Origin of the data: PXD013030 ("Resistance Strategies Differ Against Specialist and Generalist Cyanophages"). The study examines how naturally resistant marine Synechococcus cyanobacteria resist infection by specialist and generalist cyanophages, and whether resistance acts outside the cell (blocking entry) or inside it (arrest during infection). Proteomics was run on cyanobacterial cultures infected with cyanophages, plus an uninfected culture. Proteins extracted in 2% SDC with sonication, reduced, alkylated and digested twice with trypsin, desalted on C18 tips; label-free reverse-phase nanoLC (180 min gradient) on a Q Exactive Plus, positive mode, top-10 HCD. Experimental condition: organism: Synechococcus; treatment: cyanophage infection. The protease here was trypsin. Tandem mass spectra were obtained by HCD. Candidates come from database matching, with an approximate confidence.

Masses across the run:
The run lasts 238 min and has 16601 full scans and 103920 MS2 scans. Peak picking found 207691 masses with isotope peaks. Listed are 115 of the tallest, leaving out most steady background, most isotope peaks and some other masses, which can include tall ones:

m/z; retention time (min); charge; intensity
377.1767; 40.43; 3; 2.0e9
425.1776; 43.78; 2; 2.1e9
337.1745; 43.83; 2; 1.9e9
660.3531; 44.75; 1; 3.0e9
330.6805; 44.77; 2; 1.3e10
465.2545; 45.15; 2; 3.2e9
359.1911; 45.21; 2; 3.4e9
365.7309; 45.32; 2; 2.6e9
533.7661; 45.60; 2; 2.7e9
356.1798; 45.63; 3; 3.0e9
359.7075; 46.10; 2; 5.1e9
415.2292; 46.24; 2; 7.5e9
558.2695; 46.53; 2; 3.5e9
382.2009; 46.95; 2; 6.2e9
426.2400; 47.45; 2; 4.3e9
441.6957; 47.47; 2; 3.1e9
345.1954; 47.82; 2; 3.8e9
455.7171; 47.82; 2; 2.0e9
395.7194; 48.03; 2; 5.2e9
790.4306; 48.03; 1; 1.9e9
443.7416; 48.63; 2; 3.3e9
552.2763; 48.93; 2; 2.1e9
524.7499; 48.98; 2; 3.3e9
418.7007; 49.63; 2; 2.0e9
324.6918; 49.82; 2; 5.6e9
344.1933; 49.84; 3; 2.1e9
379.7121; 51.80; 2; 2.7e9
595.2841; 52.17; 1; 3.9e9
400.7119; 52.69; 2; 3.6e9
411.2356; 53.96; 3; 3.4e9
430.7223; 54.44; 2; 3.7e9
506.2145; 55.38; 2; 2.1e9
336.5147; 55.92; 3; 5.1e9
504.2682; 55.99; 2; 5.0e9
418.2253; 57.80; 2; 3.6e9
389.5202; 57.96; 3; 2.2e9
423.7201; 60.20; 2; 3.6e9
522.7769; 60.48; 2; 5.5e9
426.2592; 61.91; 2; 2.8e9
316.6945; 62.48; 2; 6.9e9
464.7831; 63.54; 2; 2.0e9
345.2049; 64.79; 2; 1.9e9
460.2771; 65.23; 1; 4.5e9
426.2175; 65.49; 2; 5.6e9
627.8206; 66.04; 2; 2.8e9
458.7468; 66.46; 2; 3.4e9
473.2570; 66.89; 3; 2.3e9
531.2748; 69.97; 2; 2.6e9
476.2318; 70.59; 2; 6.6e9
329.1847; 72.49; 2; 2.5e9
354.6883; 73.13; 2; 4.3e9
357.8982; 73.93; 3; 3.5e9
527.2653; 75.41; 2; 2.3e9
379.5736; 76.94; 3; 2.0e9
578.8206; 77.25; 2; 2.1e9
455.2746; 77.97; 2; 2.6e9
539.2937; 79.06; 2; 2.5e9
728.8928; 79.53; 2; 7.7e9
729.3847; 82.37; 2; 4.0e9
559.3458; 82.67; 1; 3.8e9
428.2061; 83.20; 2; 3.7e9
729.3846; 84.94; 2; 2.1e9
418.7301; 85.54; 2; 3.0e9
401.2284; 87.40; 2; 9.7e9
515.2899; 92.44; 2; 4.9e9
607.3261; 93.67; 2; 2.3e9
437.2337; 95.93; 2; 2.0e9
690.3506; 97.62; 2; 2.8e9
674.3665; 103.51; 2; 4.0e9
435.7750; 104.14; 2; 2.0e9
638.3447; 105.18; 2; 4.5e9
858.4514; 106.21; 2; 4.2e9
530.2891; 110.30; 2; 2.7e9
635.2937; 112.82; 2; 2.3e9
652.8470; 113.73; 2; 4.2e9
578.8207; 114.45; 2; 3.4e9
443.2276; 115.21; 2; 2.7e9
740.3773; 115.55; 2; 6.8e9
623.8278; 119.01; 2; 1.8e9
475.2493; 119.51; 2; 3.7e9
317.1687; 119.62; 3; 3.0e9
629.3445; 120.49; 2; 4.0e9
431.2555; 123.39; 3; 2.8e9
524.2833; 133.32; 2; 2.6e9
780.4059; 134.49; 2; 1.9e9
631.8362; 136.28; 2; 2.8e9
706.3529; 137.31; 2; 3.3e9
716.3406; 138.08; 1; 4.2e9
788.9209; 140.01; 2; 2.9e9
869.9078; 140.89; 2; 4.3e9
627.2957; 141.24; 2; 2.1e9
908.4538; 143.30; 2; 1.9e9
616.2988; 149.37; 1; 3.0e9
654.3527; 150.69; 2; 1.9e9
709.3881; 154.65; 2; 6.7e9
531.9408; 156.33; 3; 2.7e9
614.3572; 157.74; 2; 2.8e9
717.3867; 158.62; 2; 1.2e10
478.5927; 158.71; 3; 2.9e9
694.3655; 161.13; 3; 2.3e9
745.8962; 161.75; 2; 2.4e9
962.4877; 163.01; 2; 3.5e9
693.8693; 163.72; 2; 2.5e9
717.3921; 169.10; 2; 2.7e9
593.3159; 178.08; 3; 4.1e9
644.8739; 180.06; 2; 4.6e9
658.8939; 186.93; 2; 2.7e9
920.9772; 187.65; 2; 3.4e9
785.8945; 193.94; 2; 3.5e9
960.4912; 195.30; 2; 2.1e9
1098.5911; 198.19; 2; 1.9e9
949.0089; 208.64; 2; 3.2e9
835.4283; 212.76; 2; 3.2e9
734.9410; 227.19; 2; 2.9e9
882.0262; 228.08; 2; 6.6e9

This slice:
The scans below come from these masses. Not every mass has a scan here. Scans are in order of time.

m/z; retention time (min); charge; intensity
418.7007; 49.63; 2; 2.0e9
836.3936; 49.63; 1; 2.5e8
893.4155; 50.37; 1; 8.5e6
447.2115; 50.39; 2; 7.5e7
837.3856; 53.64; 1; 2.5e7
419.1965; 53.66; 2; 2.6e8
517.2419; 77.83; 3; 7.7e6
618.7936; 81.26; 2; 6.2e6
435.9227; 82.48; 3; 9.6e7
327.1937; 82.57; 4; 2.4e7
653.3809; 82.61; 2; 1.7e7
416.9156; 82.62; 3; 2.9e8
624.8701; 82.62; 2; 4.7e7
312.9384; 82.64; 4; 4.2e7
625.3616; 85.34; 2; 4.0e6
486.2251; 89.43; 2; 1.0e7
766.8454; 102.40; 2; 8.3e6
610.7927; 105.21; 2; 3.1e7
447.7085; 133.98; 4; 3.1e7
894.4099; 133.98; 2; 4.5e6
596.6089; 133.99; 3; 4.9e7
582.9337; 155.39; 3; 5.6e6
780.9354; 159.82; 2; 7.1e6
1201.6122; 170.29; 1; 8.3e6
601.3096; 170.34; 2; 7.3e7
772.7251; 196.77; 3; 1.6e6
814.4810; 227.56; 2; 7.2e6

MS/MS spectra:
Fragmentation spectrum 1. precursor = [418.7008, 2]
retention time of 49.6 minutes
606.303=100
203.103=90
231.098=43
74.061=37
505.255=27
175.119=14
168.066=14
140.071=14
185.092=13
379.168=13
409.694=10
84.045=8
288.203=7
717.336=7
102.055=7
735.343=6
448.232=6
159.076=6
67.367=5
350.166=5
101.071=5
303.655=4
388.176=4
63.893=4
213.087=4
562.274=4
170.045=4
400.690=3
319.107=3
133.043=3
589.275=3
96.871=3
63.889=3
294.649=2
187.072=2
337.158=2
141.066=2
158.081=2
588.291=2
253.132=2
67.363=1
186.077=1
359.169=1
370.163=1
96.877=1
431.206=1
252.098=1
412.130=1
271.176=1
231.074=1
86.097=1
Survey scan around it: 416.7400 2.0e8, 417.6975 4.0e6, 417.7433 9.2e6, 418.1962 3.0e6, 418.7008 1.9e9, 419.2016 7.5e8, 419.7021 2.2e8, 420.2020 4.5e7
Ions assigned: y1 (175.119), y2 (288.203), y3 (448.232), y4 (505.255), y4(2+) (253.132), y5 (606.303), y5(2+) (303.655), y6 (735.343), b2 (231.098), y2-NH3 (271.176), y3-NH3 (431.206), y5-H2O (588.291), y5-NH3 (589.275), y5-H2O(2+) (294.649), y6-H2O (717.336), y6-H2O(2+) (359.169), b2-H2O (213.087), a1 (74.061), a2 (203.103), precursor-H2O(2+) (409.694), int. TG-H2O (141.066), int. TG (159.076), int. TGC(+57.02) (319.107), E-H2O immonium (84.045), L/I immonium (86.097), E immonium (102.055), C(cam) immonium (133.043)
Best match: TETGC(+57.02)LR
Posterior probability: 0.99
Other possibilities: n/a

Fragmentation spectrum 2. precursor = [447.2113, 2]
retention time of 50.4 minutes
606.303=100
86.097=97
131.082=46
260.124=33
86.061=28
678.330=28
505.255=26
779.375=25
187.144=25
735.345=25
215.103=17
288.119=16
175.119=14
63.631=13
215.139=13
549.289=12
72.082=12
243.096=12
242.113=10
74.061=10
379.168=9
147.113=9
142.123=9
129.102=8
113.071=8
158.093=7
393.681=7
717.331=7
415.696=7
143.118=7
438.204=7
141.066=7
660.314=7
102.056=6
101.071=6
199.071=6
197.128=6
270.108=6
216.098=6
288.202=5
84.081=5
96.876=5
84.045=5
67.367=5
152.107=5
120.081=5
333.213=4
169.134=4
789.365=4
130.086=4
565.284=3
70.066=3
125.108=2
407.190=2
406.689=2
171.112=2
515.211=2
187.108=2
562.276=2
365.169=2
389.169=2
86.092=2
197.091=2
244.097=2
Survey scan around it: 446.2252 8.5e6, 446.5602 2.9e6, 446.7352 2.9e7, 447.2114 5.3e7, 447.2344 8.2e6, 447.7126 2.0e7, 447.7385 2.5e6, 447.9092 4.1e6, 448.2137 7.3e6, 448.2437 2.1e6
Relative to scan 1, the neutral mass is about 57.02 Da heavier. Recurring here: that scan's y1, y2, y4, y5 and y6. Shifted by that mass: that scan's b2 to 288.119.
Ions assigned: y1 (175.119), y2 (288.202), y4 (505.255), y5 (606.303), y6 (735.345), b2 (288.119), b3 (389.169), y1-NH3 (158.093), y6-H2O (717.331), b2-H2O (270.108), a1 (131.082), a2 (260.124), precursor-H2O(2+) (438.204), T immonium (74.061), E-H2O immonium (84.045), L/I immonium (86.097), E immonium (102.056)
Best match: (+57.02)-TETGC(+57.02)LR
Posterior probability: 0.85
Other possibilities: n/a

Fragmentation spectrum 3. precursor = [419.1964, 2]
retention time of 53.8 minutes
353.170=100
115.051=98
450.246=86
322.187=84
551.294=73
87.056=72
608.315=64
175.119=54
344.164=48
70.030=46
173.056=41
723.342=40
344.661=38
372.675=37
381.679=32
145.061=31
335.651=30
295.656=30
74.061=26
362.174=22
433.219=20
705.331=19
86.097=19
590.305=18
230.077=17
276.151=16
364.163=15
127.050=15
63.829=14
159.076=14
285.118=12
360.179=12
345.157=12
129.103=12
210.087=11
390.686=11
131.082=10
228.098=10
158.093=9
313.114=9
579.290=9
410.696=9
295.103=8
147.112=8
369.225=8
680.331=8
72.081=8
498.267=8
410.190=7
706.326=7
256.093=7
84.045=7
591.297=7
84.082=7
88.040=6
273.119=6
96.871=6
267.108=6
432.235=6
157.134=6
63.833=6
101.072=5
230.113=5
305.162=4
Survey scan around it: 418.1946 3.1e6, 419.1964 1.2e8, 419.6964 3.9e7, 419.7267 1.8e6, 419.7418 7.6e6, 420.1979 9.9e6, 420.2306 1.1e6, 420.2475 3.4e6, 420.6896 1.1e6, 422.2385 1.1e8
Ions assigned: y1 (175.119), y2 (322.187), y3 (450.246), y4 (551.294), y4(2+) (276.151), y5 (608.315), y6 (723.342), y6(2+) (362.174), y7(2+) (390.686), b2 (115.051), b3 (230.077), y1-NH3 (158.093), y2-NH3 (305.162), y3-H2O (432.235), y3-NH3 (433.219), y5-H2O (590.305), y5-H2O(2+) (295.656), y6-H2O (705.331), y6-H2O(2+) (353.170), y7-H2O(2+) (381.679), a2 (87.056), precursor-H2O(2+) (410.190), int. GT-CO (131.082), int. GN(+0.98)-CO (145.061), int. GT (159.076), int. GN(+0.98) (173.056), int. TQ (230.113), T immonium (74.061), Q-NH3 immonium (84.045), Q immonium (101.072)
Best match: GGN(+0.98)GTQFR
Posterior probability: 0.99
Other possibilities: n/a

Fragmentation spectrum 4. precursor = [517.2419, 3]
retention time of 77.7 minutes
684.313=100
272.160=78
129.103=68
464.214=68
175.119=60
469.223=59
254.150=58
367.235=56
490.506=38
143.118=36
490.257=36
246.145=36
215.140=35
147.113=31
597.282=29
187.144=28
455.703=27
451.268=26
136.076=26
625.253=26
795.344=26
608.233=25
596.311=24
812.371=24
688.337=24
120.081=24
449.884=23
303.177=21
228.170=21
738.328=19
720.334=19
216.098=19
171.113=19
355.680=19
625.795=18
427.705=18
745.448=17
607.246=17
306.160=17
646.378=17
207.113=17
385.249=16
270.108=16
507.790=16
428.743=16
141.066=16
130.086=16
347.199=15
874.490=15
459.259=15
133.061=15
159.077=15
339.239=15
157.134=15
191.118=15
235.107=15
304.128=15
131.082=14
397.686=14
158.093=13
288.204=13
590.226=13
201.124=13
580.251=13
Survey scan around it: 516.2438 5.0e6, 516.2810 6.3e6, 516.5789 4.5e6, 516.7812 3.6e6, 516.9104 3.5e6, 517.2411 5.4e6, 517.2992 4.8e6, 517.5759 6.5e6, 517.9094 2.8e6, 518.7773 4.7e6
Ions assigned: y1 (175.119), y2 (306.160), y3 (469.223), y4 (597.282), y5 (684.313), y6 (812.371), b5 (625.253), y1-NH3 (158.093), y4-NH3 (580.251), y6-NH3 (795.344), y6-H2O(2+) (397.686), b5-H2O (607.246), b5-NH3 (608.233), b5-H2O(2+) (304.128), b6-H2O (720.334), Y immonium (136.076)
Best match: QEHETLQSQYMR
Posterior probability: 0.99
Other possibilities: n/a

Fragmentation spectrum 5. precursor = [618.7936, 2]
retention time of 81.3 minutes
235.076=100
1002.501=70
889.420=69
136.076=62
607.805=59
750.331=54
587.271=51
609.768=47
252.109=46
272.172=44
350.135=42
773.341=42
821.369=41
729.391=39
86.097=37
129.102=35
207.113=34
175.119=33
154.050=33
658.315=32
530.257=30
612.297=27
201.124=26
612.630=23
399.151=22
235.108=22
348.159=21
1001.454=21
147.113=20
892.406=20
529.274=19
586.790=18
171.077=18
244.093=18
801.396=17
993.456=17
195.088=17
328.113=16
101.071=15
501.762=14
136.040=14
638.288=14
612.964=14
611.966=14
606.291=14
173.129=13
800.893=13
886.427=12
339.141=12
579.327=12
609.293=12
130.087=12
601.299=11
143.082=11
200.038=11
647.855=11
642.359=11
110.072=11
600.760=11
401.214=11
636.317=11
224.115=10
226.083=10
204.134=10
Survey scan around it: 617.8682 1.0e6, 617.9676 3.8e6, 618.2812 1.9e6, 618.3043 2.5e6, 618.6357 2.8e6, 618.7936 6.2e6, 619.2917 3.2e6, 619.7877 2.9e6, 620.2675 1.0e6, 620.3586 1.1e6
Ions assigned: y1 (175.119), y2 (272.172), y3 (401.214), y4 (529.274), y5 (642.359), y6 (729.391), y7 (889.420), y8 (1002.501), y8(2+) (501.762), b2 (235.076), b3 (348.159), b2-CH4SO (171.077), precursor-CH4SO(2+) (586.790), L/I immonium (86.097), Q immonium (101.071)
Best match: SM(+15.99)IC(+57.02)SIQEPR
Posterior probability: 0.99
Other possibilities: n/a

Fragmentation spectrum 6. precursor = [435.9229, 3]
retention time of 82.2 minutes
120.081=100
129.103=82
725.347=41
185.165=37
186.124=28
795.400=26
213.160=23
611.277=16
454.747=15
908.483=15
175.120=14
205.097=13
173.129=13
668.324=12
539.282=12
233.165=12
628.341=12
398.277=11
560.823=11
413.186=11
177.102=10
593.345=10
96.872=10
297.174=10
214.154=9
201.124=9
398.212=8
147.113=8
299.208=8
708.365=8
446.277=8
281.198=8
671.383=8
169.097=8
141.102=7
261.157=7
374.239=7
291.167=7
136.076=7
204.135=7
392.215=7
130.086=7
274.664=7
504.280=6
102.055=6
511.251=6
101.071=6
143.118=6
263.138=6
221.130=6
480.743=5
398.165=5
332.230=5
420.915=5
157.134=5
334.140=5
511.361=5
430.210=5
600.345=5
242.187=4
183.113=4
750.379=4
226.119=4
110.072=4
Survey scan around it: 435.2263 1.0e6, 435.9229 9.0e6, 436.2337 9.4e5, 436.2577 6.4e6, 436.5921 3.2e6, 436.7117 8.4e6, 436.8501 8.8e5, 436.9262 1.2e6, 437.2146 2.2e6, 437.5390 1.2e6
Ions assigned: y1 (147.113), y2 (332.230), y3 (446.277), y4 (593.345), y4(2+) (297.174), y5 (708.365), y6 (795.400), y7 (908.483), y7(2+) (454.747), y8(2+) (504.280), y9(2+) (560.823), b2 (186.124), b3 (299.208), b4 (398.277), b5 (511.361), y1-H2O (129.103), y1-NH3 (130.086), b2-NH3 (169.097), b3-H2O (281.198), b3-H2O(2+) (141.102), F immonium (120.081)
Best match: GKLVLSDFNK(+57.02)K
Posterior probability: 0.75
Other possibilities: n/a

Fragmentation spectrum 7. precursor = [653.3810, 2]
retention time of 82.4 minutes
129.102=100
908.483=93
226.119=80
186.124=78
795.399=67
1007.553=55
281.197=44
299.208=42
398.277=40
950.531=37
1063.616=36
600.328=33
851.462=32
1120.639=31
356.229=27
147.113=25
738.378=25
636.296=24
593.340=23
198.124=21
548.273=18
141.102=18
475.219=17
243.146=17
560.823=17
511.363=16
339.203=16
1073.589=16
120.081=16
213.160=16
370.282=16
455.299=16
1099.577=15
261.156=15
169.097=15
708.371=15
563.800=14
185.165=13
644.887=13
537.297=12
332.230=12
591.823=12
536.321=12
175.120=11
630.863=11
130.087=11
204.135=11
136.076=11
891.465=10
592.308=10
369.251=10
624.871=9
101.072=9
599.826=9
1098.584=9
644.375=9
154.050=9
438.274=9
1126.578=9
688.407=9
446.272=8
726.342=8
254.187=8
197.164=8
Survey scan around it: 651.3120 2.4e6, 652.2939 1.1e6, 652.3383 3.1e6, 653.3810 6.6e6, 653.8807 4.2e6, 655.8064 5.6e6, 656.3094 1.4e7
Ions assigned: nothing assigned
Best match: unidentified

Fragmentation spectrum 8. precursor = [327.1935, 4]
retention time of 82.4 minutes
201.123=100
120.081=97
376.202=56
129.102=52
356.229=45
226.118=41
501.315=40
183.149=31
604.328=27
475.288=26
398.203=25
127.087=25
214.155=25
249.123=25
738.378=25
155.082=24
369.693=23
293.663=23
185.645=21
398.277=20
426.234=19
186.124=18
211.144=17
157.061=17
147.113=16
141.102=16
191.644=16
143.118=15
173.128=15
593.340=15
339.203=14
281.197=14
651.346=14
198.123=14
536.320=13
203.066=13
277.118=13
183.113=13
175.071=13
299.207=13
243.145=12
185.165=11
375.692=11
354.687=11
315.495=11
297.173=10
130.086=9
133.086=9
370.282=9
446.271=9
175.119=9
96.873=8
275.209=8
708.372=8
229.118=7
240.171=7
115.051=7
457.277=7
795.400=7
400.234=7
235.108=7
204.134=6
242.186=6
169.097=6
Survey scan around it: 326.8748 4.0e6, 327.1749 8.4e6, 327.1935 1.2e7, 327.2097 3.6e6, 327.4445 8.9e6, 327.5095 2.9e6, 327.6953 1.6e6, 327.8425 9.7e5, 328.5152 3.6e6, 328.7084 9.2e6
Ions assigned: y1 (147.113), y3 (446.271), y4 (593.340), y4(2+) (297.173), y5 (708.372), y5(2+) (354.687), y6 (795.400), y6(2+) (398.203), b2 (186.124), b3 (299.207), b4 (398.277), y1-H2O (129.102), y1-NH3 (130.086), b2-NH3 (169.097), b3-H2O (281.197), b3-H2O(2+) (141.102), a4 (370.282), F immonium (120.081)
Best match: GKLVLSDFNK(+57.02)K
Posterior probability: 0.50
Other possibilities: n/a

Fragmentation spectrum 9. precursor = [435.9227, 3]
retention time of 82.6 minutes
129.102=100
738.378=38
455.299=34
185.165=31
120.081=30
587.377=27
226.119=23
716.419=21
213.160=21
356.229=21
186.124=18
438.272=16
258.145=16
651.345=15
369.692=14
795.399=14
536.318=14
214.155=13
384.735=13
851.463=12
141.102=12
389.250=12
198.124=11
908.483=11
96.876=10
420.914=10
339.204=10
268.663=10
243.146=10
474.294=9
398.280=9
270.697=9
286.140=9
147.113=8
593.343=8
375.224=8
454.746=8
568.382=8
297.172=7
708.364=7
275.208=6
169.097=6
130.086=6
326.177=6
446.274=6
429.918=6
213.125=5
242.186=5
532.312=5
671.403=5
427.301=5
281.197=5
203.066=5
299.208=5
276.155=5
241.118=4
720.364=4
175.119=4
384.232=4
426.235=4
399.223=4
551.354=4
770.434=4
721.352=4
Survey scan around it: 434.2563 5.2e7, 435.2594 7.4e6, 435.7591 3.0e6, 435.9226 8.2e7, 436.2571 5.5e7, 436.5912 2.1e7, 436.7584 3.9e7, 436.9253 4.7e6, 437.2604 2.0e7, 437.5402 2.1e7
Ions assigned: nothing assigned
Best match: not identified

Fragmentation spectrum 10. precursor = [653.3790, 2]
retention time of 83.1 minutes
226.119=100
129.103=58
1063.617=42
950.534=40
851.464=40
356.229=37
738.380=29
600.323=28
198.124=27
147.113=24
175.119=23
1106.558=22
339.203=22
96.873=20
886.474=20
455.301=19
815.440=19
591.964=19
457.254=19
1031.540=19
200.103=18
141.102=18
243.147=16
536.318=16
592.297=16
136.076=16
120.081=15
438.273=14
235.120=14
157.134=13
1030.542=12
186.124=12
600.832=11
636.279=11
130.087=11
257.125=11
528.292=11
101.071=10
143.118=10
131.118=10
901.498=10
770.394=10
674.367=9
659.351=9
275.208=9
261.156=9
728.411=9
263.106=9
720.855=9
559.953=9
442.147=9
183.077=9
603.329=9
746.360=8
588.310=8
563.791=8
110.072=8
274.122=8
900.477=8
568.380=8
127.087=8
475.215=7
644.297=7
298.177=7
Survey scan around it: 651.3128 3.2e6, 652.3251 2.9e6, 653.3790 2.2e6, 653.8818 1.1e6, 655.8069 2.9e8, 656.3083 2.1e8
Ions assigned: y1 (147.113), y2 (275.208), y4 (536.318), y6 (738.380), y7 (851.464), y8 (950.534), y9 (1063.617), b2 (243.147), b3 (356.229), b4 (455.301), b5 (568.380), y1-H2O (129.103), y1-NH3 (130.087), b2-NH3 (226.119), b3-NH3 (339.203), b4-NH3 (438.273), b8-NH3 (900.477), F immonium (120.081)
Best match: (+57.02)-GKLVLSDFNKK
Posterior probability: 0.55
Other possibilities: GK(+57.02)LVLSDFNKK (0.15)

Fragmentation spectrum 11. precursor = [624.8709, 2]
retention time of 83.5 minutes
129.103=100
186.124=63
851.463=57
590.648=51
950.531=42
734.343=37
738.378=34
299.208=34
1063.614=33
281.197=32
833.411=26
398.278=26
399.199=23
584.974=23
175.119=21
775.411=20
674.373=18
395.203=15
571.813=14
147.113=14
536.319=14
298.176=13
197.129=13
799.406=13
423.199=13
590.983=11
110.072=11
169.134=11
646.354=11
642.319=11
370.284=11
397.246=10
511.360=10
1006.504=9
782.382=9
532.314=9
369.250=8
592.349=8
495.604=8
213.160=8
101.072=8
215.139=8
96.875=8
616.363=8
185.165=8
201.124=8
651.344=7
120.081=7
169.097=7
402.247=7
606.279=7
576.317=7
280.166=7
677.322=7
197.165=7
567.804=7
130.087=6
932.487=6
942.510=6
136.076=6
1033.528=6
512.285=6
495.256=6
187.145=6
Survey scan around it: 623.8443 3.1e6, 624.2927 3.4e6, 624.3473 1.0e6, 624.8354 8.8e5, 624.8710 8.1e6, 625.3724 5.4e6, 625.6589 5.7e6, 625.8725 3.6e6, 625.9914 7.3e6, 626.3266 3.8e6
Ions assigned: y1 (147.113), y4 (536.319), y5 (651.344), y6 (738.378), y7 (851.463), y8 (950.531), y9 (1063.614), y9(2+) (532.314), b2 (186.124), b3 (299.208), b4 (398.278), b5 (511.360), y1-H2O (129.103), y1-NH3 (130.087), b2-NH3 (169.097), b3-H2O (281.197), a4 (370.284), F immonium (120.081)
Best match: GKLVLSDFNKK
Posterior probability: 0.99
Other possibilities: n/a

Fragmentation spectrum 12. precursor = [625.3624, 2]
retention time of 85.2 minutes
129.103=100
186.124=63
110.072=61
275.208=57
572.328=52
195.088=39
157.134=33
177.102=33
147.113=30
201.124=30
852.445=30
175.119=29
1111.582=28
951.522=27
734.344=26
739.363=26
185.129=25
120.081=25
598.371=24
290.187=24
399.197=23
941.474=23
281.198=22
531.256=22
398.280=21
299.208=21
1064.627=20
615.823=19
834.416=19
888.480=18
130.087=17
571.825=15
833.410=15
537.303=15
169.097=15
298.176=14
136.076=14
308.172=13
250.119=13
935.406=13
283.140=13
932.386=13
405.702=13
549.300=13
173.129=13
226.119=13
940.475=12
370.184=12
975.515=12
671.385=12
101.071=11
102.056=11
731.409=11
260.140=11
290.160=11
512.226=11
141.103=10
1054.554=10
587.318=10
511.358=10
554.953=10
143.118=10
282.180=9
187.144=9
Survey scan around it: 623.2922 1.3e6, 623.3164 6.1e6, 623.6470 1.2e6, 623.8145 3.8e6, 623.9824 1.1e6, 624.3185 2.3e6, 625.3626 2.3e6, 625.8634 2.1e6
Against scan 11, the neutral mass is about 0.98 Da heavier. Shared peaks include scan 11's b2, b3, b4, b5 and y1. Moved by the same mass: scan 11's y4 to 537.303, y6 to 739.363, y7 to 852.445, y8 to 951.522.
Ions assigned: y1 (147.113), y2 (275.208), y4 (537.303), y6 (739.363), y6(2+) (370.184), y7 (852.445), y8 (951.522), b2 (186.124), b3 (299.208), b4 (398.280), b5 (511.358), b9 (975.515), y1-H2O (129.103), y1-NH3 (130.087), b2-NH3 (169.097), b3-H2O (281.198), b3-NH3 (282.180), F immonium (120.081)
Best match: GKLVLSDFN(+0.98)KK
Posterior probability: 0.99
Other possibilities: n/a

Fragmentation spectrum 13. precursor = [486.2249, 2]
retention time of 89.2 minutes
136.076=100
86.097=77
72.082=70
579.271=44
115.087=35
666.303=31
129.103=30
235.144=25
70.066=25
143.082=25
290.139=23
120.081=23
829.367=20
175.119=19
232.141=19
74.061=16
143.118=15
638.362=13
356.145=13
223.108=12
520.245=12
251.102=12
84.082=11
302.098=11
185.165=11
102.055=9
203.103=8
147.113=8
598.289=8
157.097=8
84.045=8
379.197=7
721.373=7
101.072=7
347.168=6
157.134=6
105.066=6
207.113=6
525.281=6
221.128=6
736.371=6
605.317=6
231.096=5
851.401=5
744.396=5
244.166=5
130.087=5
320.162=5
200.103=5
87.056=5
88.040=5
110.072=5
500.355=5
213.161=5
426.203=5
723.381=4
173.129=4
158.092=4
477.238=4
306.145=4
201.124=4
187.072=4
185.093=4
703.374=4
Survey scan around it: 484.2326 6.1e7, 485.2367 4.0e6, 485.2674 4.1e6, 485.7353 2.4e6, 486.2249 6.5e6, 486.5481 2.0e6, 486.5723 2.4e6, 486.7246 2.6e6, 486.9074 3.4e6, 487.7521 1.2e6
Ions assigned: y1 (175.119), y4 (579.271), y4(2+) (290.139), y5 (666.303), y6 (829.367), b2 (143.082), b3 (306.145), y1-NH3 (158.092), a2 (115.087), P immonium (70.066), F immonium (120.081), Y immonium (136.076)
Best match: AAYSPC(+57.02)FR
Posterior probability: 0.95
Other possibilities: n/a

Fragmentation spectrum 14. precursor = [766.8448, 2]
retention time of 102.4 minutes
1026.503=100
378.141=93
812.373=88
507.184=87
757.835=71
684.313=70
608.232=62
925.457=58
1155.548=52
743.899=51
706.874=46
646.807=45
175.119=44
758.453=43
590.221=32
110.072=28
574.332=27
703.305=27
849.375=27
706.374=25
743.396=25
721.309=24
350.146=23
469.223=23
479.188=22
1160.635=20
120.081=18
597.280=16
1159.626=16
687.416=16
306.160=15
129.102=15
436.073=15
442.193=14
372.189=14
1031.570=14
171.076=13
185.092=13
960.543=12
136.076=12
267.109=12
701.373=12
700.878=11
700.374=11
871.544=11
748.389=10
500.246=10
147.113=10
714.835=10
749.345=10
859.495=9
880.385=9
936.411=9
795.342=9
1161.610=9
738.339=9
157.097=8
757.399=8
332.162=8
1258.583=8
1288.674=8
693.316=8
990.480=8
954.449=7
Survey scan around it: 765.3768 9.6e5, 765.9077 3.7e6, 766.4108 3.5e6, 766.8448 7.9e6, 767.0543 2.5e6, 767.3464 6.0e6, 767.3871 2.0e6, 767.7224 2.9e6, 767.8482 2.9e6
Compared with scan 4, the neutral mass is about 17.03 Da lighter. Shared peaks include scan 4's y1, y2, y3, y4, y5 and y6. Moved by the same mass: that scan's b5 to 608.232.
Ions assigned: y1 (175.119), y2 (306.160), y3 (469.223), y4 (597.280), y5 (684.313), y6 (812.373), y7 (925.457), y8 (1026.503), y9 (1155.548), y10(2+) (646.807), b3 (378.141), b4 (507.184), b5 (608.232), b6 (721.309), b7 (849.375), b8 (936.411), y6-NH3 (795.342), b5-H2O (590.221), b6-H2O (703.305), a3 (350.146), a4 (479.188), a6 (693.316), precursor-H2O(2+) (757.835), int. EH (267.109), H immonium (110.072), Y immonium (136.076)
Best match: (-17.03)-QEHETLQSQYMR
Posterior probability: 0.99
Other possibilities: n/a
Another precursor seems to contribute: SPEQPLASSGPSNSTTPNTTVVK (3+), giving y1 (147.113), b2 (185.092), b4 (442.193), y8 (859.495), b10 (954.449), y9 (960.543), y11 (1161.610)

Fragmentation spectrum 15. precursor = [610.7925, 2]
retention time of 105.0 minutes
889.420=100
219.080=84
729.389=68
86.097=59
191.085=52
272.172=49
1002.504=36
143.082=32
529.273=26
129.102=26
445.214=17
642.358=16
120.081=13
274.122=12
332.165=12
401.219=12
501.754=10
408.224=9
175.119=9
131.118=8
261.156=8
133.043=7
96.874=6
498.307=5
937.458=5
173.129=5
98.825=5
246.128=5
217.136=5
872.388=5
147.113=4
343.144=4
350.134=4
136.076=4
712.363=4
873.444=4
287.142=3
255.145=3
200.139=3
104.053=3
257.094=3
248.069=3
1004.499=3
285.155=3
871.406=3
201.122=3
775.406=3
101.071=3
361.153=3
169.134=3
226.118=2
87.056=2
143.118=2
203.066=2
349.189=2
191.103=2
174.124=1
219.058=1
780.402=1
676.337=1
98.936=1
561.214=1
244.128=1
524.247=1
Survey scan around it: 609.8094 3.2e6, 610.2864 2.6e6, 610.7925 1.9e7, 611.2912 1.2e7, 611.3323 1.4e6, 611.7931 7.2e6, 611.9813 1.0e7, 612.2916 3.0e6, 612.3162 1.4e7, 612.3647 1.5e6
Against scan 5, this peptide measures about 16.00 Da lighter. The peaks in common include scan 5's y1, y2, y4, y5, y6, y7, y8 and y8(2+). Shifted by that mass: that scan's b2 to 219.080, b3 to 332.165.
Ions assigned: y1 (175.119), y2 (272.172), y4 (529.273), y5 (642.358), y6 (729.389), y7 (889.420), y7(2+) (445.214), y8 (1002.504), y8(2+) (501.754), b2 (219.080), b3 (332.165), y2-NH3 (255.145), y6-NH3 (712.363), y7-H2O (871.406), y7-NH3 (872.388), b5-H2O (561.214), a2 (191.085), int. SI-CO (173.129), int. SI (201.122), int. IC(+57.02)-CO (246.128), int. C(+57.02)S (248.069), int. IC(+57.02) (274.122), int. IC(+57.02)S-H2O (343.144), int. IC(+57.02)S (361.153), L/I immonium (86.097), Q immonium (101.071), M immonium (104.053), C(cam) immonium (133.043)
Best match: SMIC(+57.02)SIQEPR
Posterior probability: 0.99
Other possibilities: n/a

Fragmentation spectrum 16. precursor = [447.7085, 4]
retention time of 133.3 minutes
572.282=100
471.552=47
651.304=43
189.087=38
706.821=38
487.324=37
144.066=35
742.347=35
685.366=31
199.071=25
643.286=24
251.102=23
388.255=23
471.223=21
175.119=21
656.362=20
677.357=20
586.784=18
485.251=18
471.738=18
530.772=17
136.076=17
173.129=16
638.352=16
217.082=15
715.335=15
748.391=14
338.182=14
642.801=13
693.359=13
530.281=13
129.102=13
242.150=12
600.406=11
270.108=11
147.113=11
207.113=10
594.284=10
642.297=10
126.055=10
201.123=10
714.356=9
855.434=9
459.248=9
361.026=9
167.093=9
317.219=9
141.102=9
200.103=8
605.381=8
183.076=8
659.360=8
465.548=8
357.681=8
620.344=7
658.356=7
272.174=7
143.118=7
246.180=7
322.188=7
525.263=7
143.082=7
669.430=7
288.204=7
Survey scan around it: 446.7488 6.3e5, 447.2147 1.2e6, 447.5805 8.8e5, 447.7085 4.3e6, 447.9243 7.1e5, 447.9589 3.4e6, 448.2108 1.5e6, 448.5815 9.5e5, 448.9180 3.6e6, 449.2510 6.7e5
Ions assigned: y1 (175.119), y2 (322.188), y3 (459.248), y4 (530.281), y5 (677.357), y6 (748.391), y7(2+) (471.738), y9(2+) (586.784), y10(2+) (651.304), y11(2+) (715.335), b2 (217.082), y10-H2O(2+) (642.297), y11-NH3(2+) (706.821), y12-NH3(2+) (742.347), b2-H2O (199.071), b3-H2O (270.108), a2 (189.087), y10-H2O(2+) iso1 (642.801)
Best match: DTAAQETEH(+57.02)AFAHFR
Posterior probability: 0.90
Other possibilities: n/a

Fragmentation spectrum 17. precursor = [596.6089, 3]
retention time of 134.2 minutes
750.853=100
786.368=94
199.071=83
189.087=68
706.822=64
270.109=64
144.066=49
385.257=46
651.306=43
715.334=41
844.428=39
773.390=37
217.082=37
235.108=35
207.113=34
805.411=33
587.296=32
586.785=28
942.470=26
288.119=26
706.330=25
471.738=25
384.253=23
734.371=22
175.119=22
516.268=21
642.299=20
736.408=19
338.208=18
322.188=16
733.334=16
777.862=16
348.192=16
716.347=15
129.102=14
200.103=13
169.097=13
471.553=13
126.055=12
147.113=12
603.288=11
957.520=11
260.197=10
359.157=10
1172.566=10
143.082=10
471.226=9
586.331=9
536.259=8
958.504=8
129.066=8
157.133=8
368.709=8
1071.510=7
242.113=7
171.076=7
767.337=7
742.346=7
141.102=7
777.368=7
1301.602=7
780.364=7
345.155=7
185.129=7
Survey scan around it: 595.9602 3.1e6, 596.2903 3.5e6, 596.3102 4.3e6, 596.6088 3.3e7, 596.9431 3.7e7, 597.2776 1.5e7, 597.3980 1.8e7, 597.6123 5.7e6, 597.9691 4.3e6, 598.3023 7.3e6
Same neutral mass as scan 16, in a different charge state. A modification may sit on another residue here, which would move the fragments between the two sites. Recurring here: that scan's b2, y1, y2, y7(2+), y9(2+), y10(2+) and y11(2+).
Ions assigned: y1 (175.119), y2 (322.188), y3 (516.268), y5 (734.371), y6 (805.411), y7 (942.470), y7(2+) (471.738), y8 (1071.510), y8(2+) (536.259), y9 (1172.566), y9(2+) (586.785), y10 (1301.602), y10(2+) (651.306), y11(2+) (715.334), y12(2+) (750.853), y13(2+) (786.368), b2 (217.082), b3 (288.119), b4 (359.157), y10-H2O(2+) (642.299), y11-H2O(2+) (706.330), y11-NH3(2+) (706.822), y12-NH3(2+) (742.346), y13-H2O(2+) (777.368), y13-NH3(2+) (777.862), b2-H2O (199.071), b3-H2O (270.109), a2 (189.087), int. AA (143.082), int. AQ (200.103)
Best match: DTAAQETEHAFAH(+57.02)FR
Posterior probability: 0.75
Other possibilities: n/a

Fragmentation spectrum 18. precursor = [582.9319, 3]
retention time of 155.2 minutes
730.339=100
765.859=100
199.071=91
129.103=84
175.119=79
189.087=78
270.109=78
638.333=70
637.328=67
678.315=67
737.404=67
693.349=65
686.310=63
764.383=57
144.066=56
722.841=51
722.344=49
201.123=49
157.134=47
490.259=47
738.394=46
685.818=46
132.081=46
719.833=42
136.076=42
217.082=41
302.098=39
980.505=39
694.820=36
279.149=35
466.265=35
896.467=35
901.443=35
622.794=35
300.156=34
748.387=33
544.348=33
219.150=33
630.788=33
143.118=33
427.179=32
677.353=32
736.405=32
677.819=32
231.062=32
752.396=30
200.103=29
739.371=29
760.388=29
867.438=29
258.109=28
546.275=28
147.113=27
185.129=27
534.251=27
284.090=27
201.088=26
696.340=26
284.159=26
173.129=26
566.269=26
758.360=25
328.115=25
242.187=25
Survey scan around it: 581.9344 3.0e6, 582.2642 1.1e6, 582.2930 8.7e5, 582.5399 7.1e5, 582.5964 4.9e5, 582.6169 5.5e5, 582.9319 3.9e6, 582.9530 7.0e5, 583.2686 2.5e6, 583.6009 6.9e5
Compared with scan 16, the neutral mass is about 41.03 Da lighter. The peaks in common include that scan's b2 and y1. Moved by the same mass, divided by the ion's charge: that scan's y9(2+) to 566.269, y10(2+) to 630.788, y11(2+) to 694.820.
Ions assigned: y1 (175.119), y4 (546.275), y5 (693.349), y6 (764.383), y7 (901.443), y9(2+) (566.269), y10(2+) (630.788), y11(2+) (694.820), y12(2+) (730.339), y13(2+) (765.859), b2 (217.082), y11-H2O(2+) (685.818), y11-NH3(2+) (686.310), b2-H2O (199.071), b3-H2O (270.109), a2 (189.087)
Best match: DTAAQETEHAFAH(+15.99)FR
Posterior probability: 0.70
Other possibilities: n/a

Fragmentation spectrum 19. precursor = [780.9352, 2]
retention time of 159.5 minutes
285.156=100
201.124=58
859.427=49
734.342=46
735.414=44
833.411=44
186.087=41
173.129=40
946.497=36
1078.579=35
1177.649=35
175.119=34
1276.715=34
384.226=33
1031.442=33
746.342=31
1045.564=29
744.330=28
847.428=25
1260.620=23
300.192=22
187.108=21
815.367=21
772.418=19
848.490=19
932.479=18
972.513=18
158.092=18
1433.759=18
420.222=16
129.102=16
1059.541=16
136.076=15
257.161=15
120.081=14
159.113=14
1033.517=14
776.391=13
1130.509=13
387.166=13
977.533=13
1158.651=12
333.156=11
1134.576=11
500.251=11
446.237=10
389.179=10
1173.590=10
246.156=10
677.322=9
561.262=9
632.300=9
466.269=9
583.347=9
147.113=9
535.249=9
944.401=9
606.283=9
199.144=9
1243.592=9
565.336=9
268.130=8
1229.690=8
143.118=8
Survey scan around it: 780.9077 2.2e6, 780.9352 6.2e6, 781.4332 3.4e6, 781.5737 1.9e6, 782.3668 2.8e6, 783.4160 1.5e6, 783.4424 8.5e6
Ions assigned: y1 (147.113), y7 (848.490), y8 (977.533), y9 (1078.579), y10 (1177.649), y11 (1276.715), b2 (186.087), b3 (285.156), b4 (384.226), y1-H2O (129.102), b3-NH3 (268.130), b5-NH3 (466.269), a2 (158.092), a3 (257.161), precursor-NH3(2+) (772.418), Y immonium (136.076)
Best match: NAVVVTELPYQLSK
Posterior probability: 0.99
Other possibilities: n/a
Another precursor seems to contribute: SIVSNSIINADAEAR (2+), giving y1 (175.119), b2 (201.124), y2 (246.156), b3 (300.192), y4 (446.237), y5 (561.262), y6 (632.300), y7 (746.342), y8 (859.427), y9 (972.513), y10 (1059.541), y11 (1173.590), y12 (1260.620)

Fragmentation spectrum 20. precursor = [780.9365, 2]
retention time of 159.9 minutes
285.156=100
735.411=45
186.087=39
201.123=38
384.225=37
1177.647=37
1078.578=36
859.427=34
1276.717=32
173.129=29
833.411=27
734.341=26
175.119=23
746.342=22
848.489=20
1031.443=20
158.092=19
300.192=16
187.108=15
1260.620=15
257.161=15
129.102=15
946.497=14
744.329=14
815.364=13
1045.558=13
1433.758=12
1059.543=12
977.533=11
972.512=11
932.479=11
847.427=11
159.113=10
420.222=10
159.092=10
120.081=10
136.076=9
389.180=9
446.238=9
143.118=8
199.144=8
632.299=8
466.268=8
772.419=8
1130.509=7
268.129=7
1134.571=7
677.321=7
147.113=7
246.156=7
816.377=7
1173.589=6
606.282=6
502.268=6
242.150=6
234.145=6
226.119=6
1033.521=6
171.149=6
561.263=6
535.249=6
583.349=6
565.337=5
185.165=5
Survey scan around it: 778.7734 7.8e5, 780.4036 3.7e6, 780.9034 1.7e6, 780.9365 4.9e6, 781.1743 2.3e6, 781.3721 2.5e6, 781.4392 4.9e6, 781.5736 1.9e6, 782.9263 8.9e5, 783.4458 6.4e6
The same precursor as scan 19 and at about the same time. The peaks in common include scan 19's b3, b4, y1, y7, y8, y9, y10 and y11.
Ions assigned: y1 (147.113), y2 (234.145), y6 (735.411), y7 (848.489), y8 (977.533), y9 (1078.578), y10 (1177.647), y11 (1276.717), b2 (186.087), b3 (285.156), b4 (384.225), y1-H2O (129.102), b3-NH3 (268.129), b5-NH3 (466.268), a2 (158.092), a3 (257.161), precursor-NH3(2+) (772.419), int. VV-CO (171.149), int. VV (199.144), int. QL (242.150), int. PYQ (389.180), int. LPYQ (502.268), Y immonium (136.076)
Best match: NAVVVTELPYQLSK
Posterior probability: 0.99
Other possibilities: n/a
Another precursor seems to contribute: SIVSNSIINADAEAR (2+), giving y1 (175.119), b2 (201.123), y2 (246.156), b3 (300.192), y4 (446.238), y5 (561.263), y6 (632.299), y7 (746.342), y8 (859.427), y9 (972.512), y10 (1059.543), y11 (1173.589), y12 (1260.620)

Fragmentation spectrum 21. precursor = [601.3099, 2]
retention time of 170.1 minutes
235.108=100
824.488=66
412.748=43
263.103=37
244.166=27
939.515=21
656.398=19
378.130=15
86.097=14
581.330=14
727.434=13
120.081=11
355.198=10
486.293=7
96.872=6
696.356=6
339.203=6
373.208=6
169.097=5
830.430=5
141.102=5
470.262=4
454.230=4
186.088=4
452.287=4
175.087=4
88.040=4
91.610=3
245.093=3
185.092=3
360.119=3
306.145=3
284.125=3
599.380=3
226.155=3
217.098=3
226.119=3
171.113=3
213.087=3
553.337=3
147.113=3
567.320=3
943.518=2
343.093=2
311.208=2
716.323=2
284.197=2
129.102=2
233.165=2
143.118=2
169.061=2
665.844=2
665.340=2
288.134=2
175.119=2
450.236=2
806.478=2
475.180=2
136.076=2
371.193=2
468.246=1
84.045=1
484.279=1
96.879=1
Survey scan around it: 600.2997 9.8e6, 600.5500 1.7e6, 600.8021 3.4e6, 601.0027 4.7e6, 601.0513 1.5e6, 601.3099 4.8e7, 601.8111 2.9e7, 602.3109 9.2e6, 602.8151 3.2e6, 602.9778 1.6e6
Ions assigned: y1 (147.113), y2 (244.166), y3 (373.208), y4 (486.293), y5 (599.380), y6 (656.398), y7 (727.434), y8 (824.488), y8(2+) (412.748), y9 (939.515), y9(2+) (470.262), b2 (263.103), b3 (378.130), b4 (475.180), b7 (716.323), y1-H2O (129.102), y2-H2O (226.155), y3-H2O (355.198), y8-H2O (806.478), b2-H2O (245.093), b3-H2O (360.119), a1 (88.040), a2 (235.108), int. PA-CO (141.102), int. GL-CO (143.118), int. PA (169.097), int. GL (171.113), int. DP-CO (185.092), int. DP (213.087), int. PAG (226.119), int. DPA (284.125), int. GLI (284.197), int. PAGL (339.203), int. PAGLI (452.287), int. PAGLIE (581.330), E-H2O immonium (84.045), L/I immonium (86.097), F immonium (120.081)
Best match: DFDPAGLIEPK
Posterior probability: 0.99
Other possibilities: n/a

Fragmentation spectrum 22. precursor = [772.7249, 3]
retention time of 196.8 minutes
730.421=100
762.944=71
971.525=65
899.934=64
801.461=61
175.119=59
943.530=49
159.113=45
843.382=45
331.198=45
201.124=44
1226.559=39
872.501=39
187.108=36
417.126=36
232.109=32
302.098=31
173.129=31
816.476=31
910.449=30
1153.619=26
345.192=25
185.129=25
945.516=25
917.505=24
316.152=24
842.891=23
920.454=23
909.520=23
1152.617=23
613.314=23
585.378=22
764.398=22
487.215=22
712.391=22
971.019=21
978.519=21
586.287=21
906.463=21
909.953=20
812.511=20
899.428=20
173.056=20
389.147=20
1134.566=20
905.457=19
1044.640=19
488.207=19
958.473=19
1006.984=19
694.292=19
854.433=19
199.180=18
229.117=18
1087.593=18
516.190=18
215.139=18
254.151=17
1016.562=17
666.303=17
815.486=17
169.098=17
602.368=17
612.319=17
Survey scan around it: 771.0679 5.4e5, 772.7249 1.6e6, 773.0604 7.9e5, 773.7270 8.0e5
Ions assigned: y1 (175.119), y5 (602.368), y7 (730.421), y8 (801.461), y9 (872.501), y10 (943.530), b2 (229.117), b11 (854.433), b15 (1226.559), a2 (201.124), int. GDE (302.098)
Best match: VEAGAGAGAGIGDEAFAAAGAQLVSR
Posterior probability: 0.90
Other possibilities: n/a

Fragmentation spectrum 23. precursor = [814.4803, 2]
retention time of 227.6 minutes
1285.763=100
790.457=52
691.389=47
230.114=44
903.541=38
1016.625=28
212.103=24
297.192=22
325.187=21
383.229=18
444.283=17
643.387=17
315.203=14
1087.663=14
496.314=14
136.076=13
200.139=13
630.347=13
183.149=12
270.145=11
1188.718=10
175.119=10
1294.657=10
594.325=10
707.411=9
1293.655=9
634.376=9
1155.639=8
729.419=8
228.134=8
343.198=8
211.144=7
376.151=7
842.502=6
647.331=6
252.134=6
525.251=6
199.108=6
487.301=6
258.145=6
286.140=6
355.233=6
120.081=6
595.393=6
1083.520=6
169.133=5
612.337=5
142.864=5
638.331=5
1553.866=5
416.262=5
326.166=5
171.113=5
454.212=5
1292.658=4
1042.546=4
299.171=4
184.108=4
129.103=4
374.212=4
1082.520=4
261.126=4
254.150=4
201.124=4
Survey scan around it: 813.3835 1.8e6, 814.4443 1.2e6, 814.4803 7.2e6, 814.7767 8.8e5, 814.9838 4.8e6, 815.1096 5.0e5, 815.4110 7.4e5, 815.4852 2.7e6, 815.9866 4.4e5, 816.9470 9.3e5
Ions assigned: y1 (175.119), y4 (416.262), y5 (487.301), y7 (691.389), y8 (790.457), y9 (903.541), y10 (1016.625), y11 (1087.663), y12 (1188.718), y13 (1285.763), y13(2+) (643.387), b3 (230.114), b4 (343.198), b7 (612.337), b3-H2O (212.103), b4-H2O (325.187), b7-H2O (594.325), b8-H2O (707.411), a4 (315.203), int. AV (171.113), int. LP-CO (183.149), int. PT (199.108), int. LP (211.144), int. PTA-H2O (252.134), int. PTA (270.145), int. LPTA (383.229), int. PTALI (496.314), F immonium (120.081)
Best match: AGTLPTALIVGFAAAVR
Posterior probability: 0.99
Other possibilities: n/a

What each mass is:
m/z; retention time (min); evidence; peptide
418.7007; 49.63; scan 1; TETGC(+57.02)LR
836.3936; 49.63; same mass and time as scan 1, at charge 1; TETGC(+57.02)LR
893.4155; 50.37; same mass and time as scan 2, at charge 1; (+57.02)-TETGC(+57.02)LR
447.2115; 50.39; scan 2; (+57.02)-TETGC(+57.02)LR
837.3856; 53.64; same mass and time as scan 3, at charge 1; GGN(+0.98)GTQFR
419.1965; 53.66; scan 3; GGN(+0.98)GTQFR
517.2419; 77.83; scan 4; QEHETLQSQYMR
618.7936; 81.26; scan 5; SM(+15.99)IC(+57.02)SIQEPR
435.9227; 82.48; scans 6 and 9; GKLVLSDFNK(+57.02)K (uncertain)
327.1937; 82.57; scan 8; GKLVLSDFNK(+57.02)K (uncertain)
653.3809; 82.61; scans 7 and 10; (+57.02)-GKLVLSDFNKK (uncertain)
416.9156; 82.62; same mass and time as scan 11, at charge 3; GKLVLSDFNKK
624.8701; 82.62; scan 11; GKLVLSDFNKK
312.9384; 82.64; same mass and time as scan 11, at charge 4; GKLVLSDFNKK
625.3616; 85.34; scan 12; GKLVLSDFN(+0.98)KK
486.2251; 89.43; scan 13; AAYSPC(+57.02)FR
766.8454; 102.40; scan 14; (-17.03)-QEHETLQSQYMR
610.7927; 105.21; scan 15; SMIC(+57.02)SIQEPR
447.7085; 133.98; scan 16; DTAAQETEH(+57.02)AFAHFR
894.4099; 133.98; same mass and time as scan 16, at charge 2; DTAAQETEH(+57.02)AFAHFR
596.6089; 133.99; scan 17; DTAAQETEHAFAH(+57.02)FR (uncertain)
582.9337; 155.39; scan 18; DTAAQETEHAFAH(+15.99)FR (uncertain)
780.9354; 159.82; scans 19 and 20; NAVVVTELPYQLSK
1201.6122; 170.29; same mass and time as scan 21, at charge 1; DFDPAGLIEPK
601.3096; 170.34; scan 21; DFDPAGLIEPK
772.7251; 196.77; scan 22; VEAGAGAGAGIGDEAFAAAGAQLVSR
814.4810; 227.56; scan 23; AGTLPTALIVGFAAAVR